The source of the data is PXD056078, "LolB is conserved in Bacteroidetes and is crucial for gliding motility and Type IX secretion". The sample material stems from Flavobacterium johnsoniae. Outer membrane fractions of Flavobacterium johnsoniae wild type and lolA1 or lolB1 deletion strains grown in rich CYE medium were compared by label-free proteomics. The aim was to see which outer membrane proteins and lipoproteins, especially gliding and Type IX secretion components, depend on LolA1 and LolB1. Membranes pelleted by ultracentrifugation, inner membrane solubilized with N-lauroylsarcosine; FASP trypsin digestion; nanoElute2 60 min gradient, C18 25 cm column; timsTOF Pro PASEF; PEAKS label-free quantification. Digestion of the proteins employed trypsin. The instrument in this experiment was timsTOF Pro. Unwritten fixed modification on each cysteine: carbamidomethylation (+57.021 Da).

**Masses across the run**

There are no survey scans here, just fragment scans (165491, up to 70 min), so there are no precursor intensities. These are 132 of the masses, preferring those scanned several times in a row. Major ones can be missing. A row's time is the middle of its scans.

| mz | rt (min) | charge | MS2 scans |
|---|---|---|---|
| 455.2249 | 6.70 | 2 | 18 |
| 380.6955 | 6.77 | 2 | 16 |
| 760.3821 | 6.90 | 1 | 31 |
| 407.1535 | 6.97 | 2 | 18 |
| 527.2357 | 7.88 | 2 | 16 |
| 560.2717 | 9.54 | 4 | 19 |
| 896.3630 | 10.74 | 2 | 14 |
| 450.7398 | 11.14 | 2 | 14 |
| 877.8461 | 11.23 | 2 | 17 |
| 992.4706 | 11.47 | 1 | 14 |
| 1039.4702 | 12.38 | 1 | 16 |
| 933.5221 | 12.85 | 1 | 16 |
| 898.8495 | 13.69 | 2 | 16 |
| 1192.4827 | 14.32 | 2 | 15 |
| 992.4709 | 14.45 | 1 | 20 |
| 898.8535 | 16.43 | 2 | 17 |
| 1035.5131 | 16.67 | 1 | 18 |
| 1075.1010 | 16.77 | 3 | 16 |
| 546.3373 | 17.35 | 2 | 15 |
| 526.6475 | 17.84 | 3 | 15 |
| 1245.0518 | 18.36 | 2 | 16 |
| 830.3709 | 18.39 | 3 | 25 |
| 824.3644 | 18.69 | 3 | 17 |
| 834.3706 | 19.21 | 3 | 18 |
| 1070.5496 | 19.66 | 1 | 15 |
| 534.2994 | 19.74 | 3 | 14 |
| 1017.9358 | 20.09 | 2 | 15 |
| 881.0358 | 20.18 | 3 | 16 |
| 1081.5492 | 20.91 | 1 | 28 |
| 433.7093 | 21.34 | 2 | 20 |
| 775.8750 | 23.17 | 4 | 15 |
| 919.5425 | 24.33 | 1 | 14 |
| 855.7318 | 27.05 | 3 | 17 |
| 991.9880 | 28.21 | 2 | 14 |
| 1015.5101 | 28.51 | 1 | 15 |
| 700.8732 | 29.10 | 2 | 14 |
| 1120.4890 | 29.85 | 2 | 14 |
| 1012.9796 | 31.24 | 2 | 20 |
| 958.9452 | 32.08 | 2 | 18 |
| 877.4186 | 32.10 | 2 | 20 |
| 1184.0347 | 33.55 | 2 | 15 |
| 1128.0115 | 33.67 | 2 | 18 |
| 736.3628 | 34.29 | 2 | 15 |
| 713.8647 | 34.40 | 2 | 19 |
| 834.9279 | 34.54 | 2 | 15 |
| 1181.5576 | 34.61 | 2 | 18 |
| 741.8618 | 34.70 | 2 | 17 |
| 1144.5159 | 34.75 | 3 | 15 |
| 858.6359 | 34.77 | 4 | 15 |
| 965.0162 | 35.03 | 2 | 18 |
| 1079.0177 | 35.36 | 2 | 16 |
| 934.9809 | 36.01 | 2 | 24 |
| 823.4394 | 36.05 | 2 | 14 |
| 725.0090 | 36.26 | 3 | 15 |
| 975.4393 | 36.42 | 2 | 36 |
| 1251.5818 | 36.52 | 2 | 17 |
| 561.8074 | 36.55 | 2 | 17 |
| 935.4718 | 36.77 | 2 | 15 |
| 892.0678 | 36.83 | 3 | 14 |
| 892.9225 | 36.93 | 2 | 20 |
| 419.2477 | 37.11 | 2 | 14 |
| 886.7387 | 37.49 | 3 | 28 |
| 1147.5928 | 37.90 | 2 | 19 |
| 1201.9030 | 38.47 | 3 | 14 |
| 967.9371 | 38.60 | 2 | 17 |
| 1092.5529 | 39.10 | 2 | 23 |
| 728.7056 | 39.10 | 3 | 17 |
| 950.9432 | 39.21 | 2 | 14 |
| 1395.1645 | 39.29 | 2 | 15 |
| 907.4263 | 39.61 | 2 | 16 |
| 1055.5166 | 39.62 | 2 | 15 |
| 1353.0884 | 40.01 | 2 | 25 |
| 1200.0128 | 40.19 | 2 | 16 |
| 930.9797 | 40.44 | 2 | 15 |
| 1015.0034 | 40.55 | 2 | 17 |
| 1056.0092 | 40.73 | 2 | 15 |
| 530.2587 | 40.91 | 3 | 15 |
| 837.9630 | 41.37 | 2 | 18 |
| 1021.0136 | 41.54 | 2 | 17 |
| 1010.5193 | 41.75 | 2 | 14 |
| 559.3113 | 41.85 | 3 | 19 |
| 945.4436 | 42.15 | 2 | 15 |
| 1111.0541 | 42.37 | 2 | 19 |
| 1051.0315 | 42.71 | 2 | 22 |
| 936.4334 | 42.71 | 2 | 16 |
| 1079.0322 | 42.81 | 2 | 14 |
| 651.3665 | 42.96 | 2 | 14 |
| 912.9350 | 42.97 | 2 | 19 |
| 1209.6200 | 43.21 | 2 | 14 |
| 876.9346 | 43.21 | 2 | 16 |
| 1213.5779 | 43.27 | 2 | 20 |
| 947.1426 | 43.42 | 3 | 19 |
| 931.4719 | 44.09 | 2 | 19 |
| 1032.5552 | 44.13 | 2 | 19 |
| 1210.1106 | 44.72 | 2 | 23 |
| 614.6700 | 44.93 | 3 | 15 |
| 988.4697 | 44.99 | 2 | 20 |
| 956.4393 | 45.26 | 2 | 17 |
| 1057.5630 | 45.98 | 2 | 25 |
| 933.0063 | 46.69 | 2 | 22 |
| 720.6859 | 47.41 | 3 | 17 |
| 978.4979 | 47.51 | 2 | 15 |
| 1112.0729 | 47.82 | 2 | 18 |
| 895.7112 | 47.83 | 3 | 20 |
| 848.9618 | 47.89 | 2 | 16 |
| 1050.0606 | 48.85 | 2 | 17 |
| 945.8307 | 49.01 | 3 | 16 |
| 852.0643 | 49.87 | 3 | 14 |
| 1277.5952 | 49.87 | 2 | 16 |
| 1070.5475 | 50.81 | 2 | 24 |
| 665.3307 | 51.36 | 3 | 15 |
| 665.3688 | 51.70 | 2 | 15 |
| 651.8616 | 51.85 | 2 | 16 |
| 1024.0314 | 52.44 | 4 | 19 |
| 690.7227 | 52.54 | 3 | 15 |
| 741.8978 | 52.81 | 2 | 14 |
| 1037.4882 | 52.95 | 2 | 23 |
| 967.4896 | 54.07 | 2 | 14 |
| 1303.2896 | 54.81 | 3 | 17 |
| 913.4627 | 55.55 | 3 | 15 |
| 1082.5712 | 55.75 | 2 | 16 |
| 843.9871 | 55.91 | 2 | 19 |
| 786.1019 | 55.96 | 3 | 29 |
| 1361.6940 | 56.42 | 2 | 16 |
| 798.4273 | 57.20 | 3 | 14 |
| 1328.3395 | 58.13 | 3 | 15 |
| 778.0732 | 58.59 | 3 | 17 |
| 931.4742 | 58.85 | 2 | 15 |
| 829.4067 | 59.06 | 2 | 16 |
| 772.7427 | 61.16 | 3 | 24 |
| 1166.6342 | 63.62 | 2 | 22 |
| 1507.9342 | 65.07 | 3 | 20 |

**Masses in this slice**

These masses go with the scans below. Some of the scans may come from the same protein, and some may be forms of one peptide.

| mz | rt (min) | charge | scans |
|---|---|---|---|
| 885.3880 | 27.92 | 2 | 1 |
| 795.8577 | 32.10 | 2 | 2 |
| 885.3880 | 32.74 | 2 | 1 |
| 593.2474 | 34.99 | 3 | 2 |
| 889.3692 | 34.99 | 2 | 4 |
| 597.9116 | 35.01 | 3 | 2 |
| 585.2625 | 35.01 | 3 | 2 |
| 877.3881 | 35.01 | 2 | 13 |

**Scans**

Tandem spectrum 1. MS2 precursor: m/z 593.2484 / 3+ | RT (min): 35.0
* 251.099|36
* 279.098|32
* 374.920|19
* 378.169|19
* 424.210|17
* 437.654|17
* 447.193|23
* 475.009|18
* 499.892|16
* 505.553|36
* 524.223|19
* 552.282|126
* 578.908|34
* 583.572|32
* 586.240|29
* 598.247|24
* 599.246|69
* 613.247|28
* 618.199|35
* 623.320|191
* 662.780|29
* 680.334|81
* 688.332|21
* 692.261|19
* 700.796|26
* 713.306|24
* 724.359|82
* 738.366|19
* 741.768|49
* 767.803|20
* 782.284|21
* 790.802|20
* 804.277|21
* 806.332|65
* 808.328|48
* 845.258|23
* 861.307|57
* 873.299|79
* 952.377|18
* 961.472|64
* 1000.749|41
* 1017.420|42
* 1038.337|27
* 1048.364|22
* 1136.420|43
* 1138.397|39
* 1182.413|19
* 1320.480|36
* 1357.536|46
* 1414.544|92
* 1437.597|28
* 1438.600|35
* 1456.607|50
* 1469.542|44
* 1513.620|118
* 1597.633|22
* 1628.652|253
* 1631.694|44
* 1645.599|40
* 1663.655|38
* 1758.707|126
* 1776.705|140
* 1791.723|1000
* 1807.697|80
Best candidate: YDVSEWSYTAAGNYK and an aluminium ion in place of three protons (+23.958 Da), position not fixed by the fragments (prob. 90%)
Protein: Outer membrane receptor proteins, mostly Fe transport (SAMN05444388_101690, A0A1M5H4G5)
Ions assigned:
| m/z | ion |
|---|---|
| 251.099 | a2 |
| 279.098 | b2 |
| 378.169 | b3 |
| 447.193 | b4-H2O |
| 552.282 | y5 |
| 618.199 | b5 |
| 623.320 | y6 |
| 700.796 | y12^2 |
| 724.359 | y7 |
| 804.277 | b6 |
| 873.299 | b7-H2O |
| 1597.633 | y14-NH3 |

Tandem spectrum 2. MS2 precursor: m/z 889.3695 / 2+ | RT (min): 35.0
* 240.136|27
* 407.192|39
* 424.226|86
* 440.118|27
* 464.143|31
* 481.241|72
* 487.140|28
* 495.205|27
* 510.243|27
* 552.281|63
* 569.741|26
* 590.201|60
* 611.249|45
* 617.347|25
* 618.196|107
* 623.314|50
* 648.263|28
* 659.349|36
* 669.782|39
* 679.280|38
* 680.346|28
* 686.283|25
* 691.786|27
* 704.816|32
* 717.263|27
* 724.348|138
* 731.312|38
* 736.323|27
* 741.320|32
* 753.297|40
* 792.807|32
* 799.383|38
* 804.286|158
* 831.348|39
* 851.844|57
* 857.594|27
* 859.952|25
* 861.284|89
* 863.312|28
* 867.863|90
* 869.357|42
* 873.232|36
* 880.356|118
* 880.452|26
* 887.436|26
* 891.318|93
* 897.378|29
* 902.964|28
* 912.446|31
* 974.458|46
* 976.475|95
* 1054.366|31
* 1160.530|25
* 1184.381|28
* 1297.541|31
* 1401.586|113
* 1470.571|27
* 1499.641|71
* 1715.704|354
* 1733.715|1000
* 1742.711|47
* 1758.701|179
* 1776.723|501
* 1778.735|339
Same neutral mass as scan 1, in a different charge state and at about the same time. Shared peaks include that scan's b5, b6, y5, y6 and y7.
Best candidate: YDVSEWSYTAAGNYK plus an aluminium ion in place of three protons (+23.958 Da), site not determined (prob. 90%)
Protein: Outer membrane receptor proteins, mostly Fe transport (SAMN05444388_101690, A0A1M5H4G5)
Ions assigned:
| m/z | ion |
|---|---|
| 407.192 | y3-NH3 |
| 424.226 | y3 |
| 481.241 | y4 |
| 552.281 | y5 |
| 590.201 | a5 |
| 618.196 | b5 |
| 623.314 | y6 |
| 648.263 | y11-H2O^2 |
| 691.786 | y12-H2O^2 |
| 724.348 | y7 |
| 741.320 | y13-H2O^2 |
| 804.286 | b6 |
| 863.312 | a7 |
| 880.356 | precursor-H2O^2 |
| 887.436 | y8 |
| 891.318 | b7 |
| 974.458 | y9 |
| 1054.366 | b8 |
| 1160.530 | y10 |
| 1499.641 | y13 |

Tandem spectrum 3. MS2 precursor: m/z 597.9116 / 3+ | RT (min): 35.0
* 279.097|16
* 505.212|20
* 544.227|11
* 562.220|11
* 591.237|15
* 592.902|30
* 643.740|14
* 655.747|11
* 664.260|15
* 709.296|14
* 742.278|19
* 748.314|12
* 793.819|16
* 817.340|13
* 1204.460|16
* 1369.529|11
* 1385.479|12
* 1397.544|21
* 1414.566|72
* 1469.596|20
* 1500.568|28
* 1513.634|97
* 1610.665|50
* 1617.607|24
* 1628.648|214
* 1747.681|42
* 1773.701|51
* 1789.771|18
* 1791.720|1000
Best candidate: YDVSEWSYTAAGNYK, carrying a calcium ion in place of two protons (+37.947 Da) at an undetermined site (prob. 30%)
Protein: Outer membrane receptor proteins, mostly Fe transport (SAMN05444388_101690, A0A1M5H4G5), if the peptide is right
Ions assigned:
| m/z | ion |
|---|---|
| 279.097 | b2 |
| 505.212 | y13^3 |
| 655.747 | y11-NH3^2 |
| 664.260 | y11^2 |
| 748.314 | y13-H2O^2 |
| 1397.544 | y12-NH3 |
| 1414.566 | y12 |
| 1513.634 | y13 |
| 1610.665 | y14-H2O |
| 1628.648 | y14 |
| 1791.720 | precursor |

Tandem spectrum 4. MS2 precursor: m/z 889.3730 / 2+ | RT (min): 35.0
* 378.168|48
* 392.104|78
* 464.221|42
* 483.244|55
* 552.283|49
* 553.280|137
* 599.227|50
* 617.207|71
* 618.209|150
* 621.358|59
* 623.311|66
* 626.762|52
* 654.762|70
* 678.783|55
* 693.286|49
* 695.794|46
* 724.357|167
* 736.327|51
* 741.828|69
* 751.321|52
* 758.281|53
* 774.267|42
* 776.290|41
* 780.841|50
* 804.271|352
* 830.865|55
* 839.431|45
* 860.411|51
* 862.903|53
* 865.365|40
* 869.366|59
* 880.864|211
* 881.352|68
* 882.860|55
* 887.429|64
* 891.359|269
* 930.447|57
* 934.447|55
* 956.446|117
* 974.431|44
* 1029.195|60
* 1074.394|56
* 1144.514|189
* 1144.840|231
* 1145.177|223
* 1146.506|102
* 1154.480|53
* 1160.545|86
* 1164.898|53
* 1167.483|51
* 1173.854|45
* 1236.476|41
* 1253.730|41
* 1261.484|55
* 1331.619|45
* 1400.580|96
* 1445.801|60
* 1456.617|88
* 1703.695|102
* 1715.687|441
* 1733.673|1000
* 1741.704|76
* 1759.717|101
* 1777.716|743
The same precursor as scan 2 and at about the same time. The peaks in common include scan 2's b5, b6, y5, y6, y7, y8 and y10.
Best candidate: YDVSEWSYTAAGNYK + an aluminium ion in place of three protons (+23.958 Da) (site open) (prob. 90%)
Protein: Outer membrane receptor proteins, mostly Fe transport (SAMN05444388_101690, A0A1M5H4G5)
Ions assigned:
| m/z | ion |
|---|---|
| 378.168 | b3 |
| 464.221 | y4-NH3 |
| 552.283 | y5 |
| 618.209 | b5 |
| 623.311 | y6 |
| 724.357 | y7 |
| 741.828 | y13-NH3^2 |
| 776.290 | a6 |
| 804.271 | b6 |
| 880.864 | precursor-NH3^2 |
| 887.429 | y8 |
| 956.446 | y9-H2O |
| 1160.545 | y10 |
| 1400.580 | y12 |

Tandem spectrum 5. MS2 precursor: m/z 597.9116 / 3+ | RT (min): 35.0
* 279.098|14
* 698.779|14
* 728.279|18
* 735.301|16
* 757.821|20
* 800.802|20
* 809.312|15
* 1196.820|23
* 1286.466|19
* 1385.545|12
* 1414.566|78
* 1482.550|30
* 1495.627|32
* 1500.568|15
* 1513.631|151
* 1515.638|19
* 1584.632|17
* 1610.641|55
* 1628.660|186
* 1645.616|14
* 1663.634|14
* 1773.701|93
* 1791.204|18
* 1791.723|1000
Best candidate: YDVSEWSYTAAGNYK and a calcium ion in place of two protons (+37.947 Da), position not fixed by the fragments (prob. 30%)
Protein: Outer membrane receptor proteins, mostly Fe transport (SAMN05444388_101690, A0A1M5H4G5), if the peptide is right
Ions assigned:
| m/z | ion |
|---|---|
| 279.098 | b2 |
| 698.779 | y12-H2O^2 |
| 1414.566 | y12 |
| 1482.550 | b13 |
| 1495.627 | y13-H2O |
| 1513.631 | y13 |
| 1610.641 | y14-H2O |
| 1628.660 | y14 |
| 1645.616 | b14 |
| 1791.723 | precursor |

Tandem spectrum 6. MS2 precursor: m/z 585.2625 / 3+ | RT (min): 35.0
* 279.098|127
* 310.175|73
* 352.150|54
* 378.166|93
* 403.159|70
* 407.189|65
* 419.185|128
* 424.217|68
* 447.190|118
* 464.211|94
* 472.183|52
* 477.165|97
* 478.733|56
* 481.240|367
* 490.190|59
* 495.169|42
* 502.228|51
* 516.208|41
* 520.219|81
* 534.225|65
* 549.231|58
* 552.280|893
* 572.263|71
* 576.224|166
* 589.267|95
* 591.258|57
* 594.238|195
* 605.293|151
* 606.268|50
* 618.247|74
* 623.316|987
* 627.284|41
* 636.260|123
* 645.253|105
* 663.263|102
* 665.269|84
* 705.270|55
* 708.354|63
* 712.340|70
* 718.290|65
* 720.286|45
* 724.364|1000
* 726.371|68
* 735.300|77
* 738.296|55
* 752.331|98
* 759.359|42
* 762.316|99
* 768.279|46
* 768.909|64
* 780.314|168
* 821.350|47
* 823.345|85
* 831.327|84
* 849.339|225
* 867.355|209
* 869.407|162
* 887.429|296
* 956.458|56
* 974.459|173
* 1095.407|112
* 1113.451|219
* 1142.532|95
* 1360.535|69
Relative to scan 1, this peptide measures about 23.96 Da lighter. The peaks in common include that scan's b2, b3, y5, y6 and y7. Shifted by that mass: scan 1's b5 to 594.238, b6 to 780.314.
Best candidate: YDVSEWSYTAAGNYK (prob. 99%)
Protein: Outer membrane receptor proteins, mostly Fe transport (SAMN05444388_101690, A0A1M5H4G5)
Ions assigned:
| m/z | ion |
|---|---|
| 279.098 | b2 |
| 310.175 | y2 |
| 352.150 | internal SYT |
| 378.166 | b3 |
| 403.159 | internal SEW |
| 407.189 | y3-NH3 |
| 424.217 | y3 |
| 447.190 | b4-H2O |
| 464.211 | y4-NH3 |
| 478.733 | y9-H2O^2 |
| 481.240 | y4 |
| 490.190 | internal SEWS |
| 502.228 | internal VSEW |
| 552.280 | y5 |
| 572.263 | y10-NH3^2 |
| 576.224 | b5-H2O |
| 594.238 | b5 |
| 623.316 | y6 |
| 724.364 | y7 |
| 752.331 | a6 |
| 762.316 | b6-H2O |
| 780.314 | b6 |
| 849.339 | b7-H2O |
| 867.355 | b7 |
| 869.407 | y8-H2O |
| 887.429 | y8 |
| 956.458 | y9-H2O |
| 974.459 | y9 |
| 1113.451 | b9-H2O |
| 1142.532 | y10-H2O |

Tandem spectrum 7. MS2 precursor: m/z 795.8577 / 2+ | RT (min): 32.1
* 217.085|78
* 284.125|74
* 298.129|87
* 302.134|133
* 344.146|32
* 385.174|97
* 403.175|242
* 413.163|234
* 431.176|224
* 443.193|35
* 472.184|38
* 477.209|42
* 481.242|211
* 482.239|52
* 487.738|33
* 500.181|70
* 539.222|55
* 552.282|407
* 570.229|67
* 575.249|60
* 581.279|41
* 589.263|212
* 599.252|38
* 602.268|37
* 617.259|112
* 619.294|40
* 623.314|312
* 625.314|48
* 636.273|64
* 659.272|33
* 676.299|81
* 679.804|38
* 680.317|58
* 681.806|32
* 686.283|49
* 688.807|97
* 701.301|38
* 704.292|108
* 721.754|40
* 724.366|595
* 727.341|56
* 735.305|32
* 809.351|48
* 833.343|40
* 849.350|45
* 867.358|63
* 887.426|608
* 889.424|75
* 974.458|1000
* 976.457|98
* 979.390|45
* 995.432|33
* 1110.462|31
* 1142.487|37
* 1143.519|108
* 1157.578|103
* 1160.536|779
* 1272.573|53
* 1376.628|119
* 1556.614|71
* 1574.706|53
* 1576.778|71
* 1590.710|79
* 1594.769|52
Compared with scan 6, this peptide measures about 163.06 Da lighter. The peaks in common include scan 6's y4, y5, y6, y7, y8 and y9. Moved by the same mass: scan 6's b5 to 431.176 (b4 here), b6 to 617.259 (b5 here), b7 to 704.292 (b6 here).
Best candidate: DVSEWSYTAAGNYK (prob. 99%)
Protein: Outer membrane receptor proteins, mostly Fe transport (SAMN05444388_101690, A0A1M5H4G5)
Ions assigned:
| m/z | ion |
|---|---|
| 284.125 | b3-H2O |
| 302.134 | b3 |
| 413.163 | b4-H2O |
| 431.176 | b4 |
| 481.242 | y4 |
| 487.738 | y9^2 |
| 552.282 | y5 |
| 589.263 | a5 |
| 599.252 | b5-H2O |
| 617.259 | b5 |
| 623.314 | y6 |
| 676.299 | a6 |
| 679.804 | y12-H2O^2 |
| 686.283 | b6-H2O |
| 688.807 | y12^2 |
| 704.292 | b6 |
| 724.366 | y7 |
| 849.350 | b7-H2O |
| 867.358 | b7 |
| 887.426 | y8 |
| 974.458 | y9 |
| 1110.462 | b10 |
| 1143.519 | y10-NH3 |
| 1160.536 | y10 |
| 1272.573 | y11-NH3 |
| 1376.628 | y12 |
| 1590.710 | precursor |

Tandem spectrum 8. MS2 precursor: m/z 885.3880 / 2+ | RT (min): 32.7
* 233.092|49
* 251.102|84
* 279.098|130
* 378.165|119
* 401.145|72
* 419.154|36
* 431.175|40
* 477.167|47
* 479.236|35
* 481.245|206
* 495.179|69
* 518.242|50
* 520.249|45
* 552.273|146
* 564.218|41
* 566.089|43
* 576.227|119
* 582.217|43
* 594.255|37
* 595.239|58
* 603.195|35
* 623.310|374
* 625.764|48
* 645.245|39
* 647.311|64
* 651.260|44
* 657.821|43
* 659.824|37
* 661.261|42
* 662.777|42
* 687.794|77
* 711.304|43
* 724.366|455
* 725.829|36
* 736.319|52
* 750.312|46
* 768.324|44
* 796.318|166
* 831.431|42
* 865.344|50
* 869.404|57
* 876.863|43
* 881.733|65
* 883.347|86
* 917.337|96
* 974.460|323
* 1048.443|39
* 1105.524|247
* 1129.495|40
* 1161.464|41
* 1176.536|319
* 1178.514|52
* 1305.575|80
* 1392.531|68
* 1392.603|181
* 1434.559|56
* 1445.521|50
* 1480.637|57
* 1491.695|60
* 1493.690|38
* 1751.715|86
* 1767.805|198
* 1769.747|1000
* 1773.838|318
Against scan 6, this peptide measures about 16.00 Da heavier. The peaks in common include that scan's b2, b3, y4, y5, y6, y7 and y9. Moved by the same mass: scan 6's b6 to 796.318, b7 to 883.347.
Best candidate: YDVSEW[Oxidation]SYTAAGNYK (prob. 90%)
Protein: Outer membrane receptor proteins, mostly Fe transport (SAMN05444388_101690, A0A1M5H4G5)
Ions assigned:
| m/z | ion |
|---|---|
| 251.102 | a2 |
| 279.098 | b2 |
| 378.165 | b3 |
| 401.145 | internal SEW[Oxidation]-H2O |
| 419.154 | internal SEW[Oxidation] |
| 431.175 | internal DVSE |
| 481.245 | y4 |
| 552.273 | y5 |
| 576.227 | b5-H2O |
| 582.217 | internal EW[Oxidation]SY |
| 623.310 | y6 |
| 687.794 | y12-H2O^2 |
| 724.366 | y7 |
| 768.324 | a6 |
| 796.318 | b6 |
| 865.344 | b7-H2O |
| 869.404 | y8-H2O |
| 876.863 | precursor-NH3^2 |
| 883.347 | b7 |
| 974.460 | y9 |
| 1176.536 | y10 |
| 1305.575 | y11 |
| 1392.603 | y12 |
| 1491.695 | y13 |

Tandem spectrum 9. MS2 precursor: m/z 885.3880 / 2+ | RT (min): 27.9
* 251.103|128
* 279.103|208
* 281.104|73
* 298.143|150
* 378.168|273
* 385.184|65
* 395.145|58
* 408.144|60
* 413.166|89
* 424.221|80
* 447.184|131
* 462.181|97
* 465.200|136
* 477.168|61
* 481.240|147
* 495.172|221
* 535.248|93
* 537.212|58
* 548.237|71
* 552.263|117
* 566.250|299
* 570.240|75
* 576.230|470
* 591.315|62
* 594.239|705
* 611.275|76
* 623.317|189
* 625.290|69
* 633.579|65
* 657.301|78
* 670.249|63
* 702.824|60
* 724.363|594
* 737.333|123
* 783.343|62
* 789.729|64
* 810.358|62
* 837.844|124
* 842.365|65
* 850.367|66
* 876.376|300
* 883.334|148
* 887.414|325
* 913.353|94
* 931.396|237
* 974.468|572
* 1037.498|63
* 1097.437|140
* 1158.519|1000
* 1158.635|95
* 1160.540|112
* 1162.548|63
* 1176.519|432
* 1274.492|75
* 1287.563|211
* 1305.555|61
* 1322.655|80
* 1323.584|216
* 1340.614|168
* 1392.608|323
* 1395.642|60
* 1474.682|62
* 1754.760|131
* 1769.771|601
Same precursor as scan 8, but 5 min earlier. Recurring here: scan 8's b7, y4, y6, y7, y9, y10, y11 and y12.
Best candidate: YDVSEW[Oxidation]SYTAAGNYK (prob. 90%)
Protein: Outer membrane receptor proteins, mostly Fe transport (SAMN05444388_101690, A0A1M5H4G5)
Ions assigned:
| m/z | ion |
|---|---|
| 251.103 | a2 |
| 279.103 | b2 |
| 378.168 | b3 |
| 424.221 | y3 |
| 447.184 | b4-H2O |
| 465.200 | b4 |
| 481.240 | y4 |
| 535.248 | y5-NH3 |
| 566.250 | a5 |
| 576.230 | b5-H2O |
| 594.239 | b5 |
| 623.317 | y6 |
| 724.363 | y7 |
| 737.333 | y13-H2O^2 |
| 876.376 | precursor-H2O^2 |
| 883.334 | b7 |
| 887.414 | y8 |
| 974.468 | y9 |
| 1158.519 | y10-H2O |
| 1176.519 | y10 |
| 1287.563 | y11-H2O |
| 1305.555 | y11 |
| 1392.608 | y12 |
| 1769.771 | precursor |

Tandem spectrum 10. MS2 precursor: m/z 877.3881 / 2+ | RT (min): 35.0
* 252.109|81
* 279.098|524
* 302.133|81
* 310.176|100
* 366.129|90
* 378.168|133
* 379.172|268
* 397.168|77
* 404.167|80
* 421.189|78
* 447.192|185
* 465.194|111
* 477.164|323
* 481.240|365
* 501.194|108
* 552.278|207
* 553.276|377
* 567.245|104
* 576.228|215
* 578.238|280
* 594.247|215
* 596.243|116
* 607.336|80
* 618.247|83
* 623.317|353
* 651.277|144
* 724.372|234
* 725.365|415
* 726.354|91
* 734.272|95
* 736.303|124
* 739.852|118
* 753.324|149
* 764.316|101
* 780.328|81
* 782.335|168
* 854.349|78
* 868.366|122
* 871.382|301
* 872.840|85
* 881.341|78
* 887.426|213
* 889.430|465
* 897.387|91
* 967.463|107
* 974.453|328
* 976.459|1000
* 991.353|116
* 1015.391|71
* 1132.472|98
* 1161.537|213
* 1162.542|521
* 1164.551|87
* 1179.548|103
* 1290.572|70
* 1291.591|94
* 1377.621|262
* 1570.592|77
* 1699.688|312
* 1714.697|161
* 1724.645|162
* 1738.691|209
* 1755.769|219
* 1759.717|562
The same neutral mass as scan 6, in a different charge state and at about the same time. Shared peaks include that scan's b6, y2, y4, y5, y6, y7, y8 and y9.
Best candidate: YDVSEWSYTAAGNYK (prob. 99%)
Protein: Outer membrane receptor proteins, mostly Fe transport (SAMN05444388_101690, A0A1M5H4G5)
Ions assigned:
| m/z | ion |
|---|---|
| 279.098 | b2 |
| 302.133 | internal DVS |
| 310.176 | y2 |
| 378.168 | b3 |
| 447.192 | b4-H2O |
| 465.194 | b4 |
| 481.240 | y4 |
| 552.278 | y5 |
| 576.228 | b5-H2O |
| 594.247 | b5 |
| 623.317 | y6 |
| 724.372 | y7 |
| 780.328 | b6 |
| 887.426 | y8 |
| 974.453 | y9 |

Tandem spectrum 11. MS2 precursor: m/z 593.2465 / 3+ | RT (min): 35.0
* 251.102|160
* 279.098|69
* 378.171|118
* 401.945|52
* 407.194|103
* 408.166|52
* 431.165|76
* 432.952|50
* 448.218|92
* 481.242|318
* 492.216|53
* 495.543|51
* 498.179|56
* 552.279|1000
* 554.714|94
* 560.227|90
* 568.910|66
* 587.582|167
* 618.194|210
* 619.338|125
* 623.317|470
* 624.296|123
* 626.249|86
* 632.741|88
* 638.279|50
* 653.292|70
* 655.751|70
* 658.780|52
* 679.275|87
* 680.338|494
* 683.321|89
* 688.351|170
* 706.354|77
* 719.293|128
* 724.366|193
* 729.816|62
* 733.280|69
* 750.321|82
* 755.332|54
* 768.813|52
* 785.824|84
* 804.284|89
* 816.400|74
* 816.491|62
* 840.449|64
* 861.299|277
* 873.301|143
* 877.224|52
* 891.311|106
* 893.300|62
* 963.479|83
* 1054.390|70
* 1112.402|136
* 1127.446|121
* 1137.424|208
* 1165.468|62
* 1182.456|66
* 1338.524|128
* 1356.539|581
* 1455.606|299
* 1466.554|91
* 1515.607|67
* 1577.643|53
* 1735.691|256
Same precursor as scan 1 and at about the same time. The peaks in common include that scan's b2, b3, b5, b6, y5, y6 and y7.
Best candidate: YDVSEWSYTAAGNYK plus an aluminium ion in place of three protons (+23.958 Da), site not determined (prob. 90%)
Protein: Outer membrane receptor proteins, mostly Fe transport (SAMN05444388_101690, A0A1M5H4G5)
Ions assigned:
| m/z | ion |
|---|---|
| 251.102 | a2 |
| 279.098 | b2 |
| 378.171 | b3 |
| 407.194 | y3-NH3 |
| 481.242 | y4 |
| 552.279 | y5 |
| 587.582 | precursor-NH3^3 |
| 618.194 | b5 |
| 623.317 | y6 |
| 706.354 | y7-H2O |
| 724.366 | y7 |
| 750.321 | y13^2 |
| 804.284 | b6 |
| 873.301 | b7-H2O |
| 891.311 | b7 |
| 1054.390 | b8 |
| 1137.424 | b9-H2O |

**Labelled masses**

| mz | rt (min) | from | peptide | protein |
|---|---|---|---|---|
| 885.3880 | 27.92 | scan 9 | YDVSEW[Oxidation]SYTAAGNYK | Outer membrane receptor proteins, mostly Fe transport (A0A1M5H4G5) |
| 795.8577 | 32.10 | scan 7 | DVSEWSYTAAGNYK | Outer membrane receptor proteins, mostly Fe transport (A0A1M5H4G5) |
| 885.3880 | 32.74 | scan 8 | YDVSEW[Oxidation]SYTAAGNYK | Outer membrane receptor proteins, mostly Fe transport (A0A1M5H4G5) |
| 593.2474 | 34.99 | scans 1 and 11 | YDVSEWSYTAAGNYK with an aluminium ion in place of three protons (+23.958 Da); the site is not settled | Outer membrane receptor proteins, mostly Fe transport (A0A1M5H4G5) |
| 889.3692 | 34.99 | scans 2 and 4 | YDVSEWSYTAAGNYK with an aluminium ion in place of three protons (+23.958 Da); the site is not settled | Outer membrane receptor proteins, mostly Fe transport (A0A1M5H4G5) |
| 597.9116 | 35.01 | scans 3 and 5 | YDVSEWSYTAAGNYK, carrying a calcium ion in place of two protons (+37.947 Da) at an undetermined site (only a guess) | Outer membrane receptor proteins, mostly Fe transport (A0A1M5H4G5), if the peptide is right |
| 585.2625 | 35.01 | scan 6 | YDVSEWSYTAAGNYK | Outer membrane receptor proteins, mostly Fe transport (A0A1M5H4G5) |
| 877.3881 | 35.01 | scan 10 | YDVSEWSYTAAGNYK | Outer membrane receptor proteins, mostly Fe transport (A0A1M5H4G5) |

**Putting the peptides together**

- Scans 1, 2, 4, 6, 7, 8, 9, 10 and 11: 2 peptides of Outer membrane receptor proteins, mostly Fe transport (SAMN05444388_101690, A0A1M5H4G5). These scans cover residues 624-638 of its 879 residues. Scans 3 and 5 may belong here too.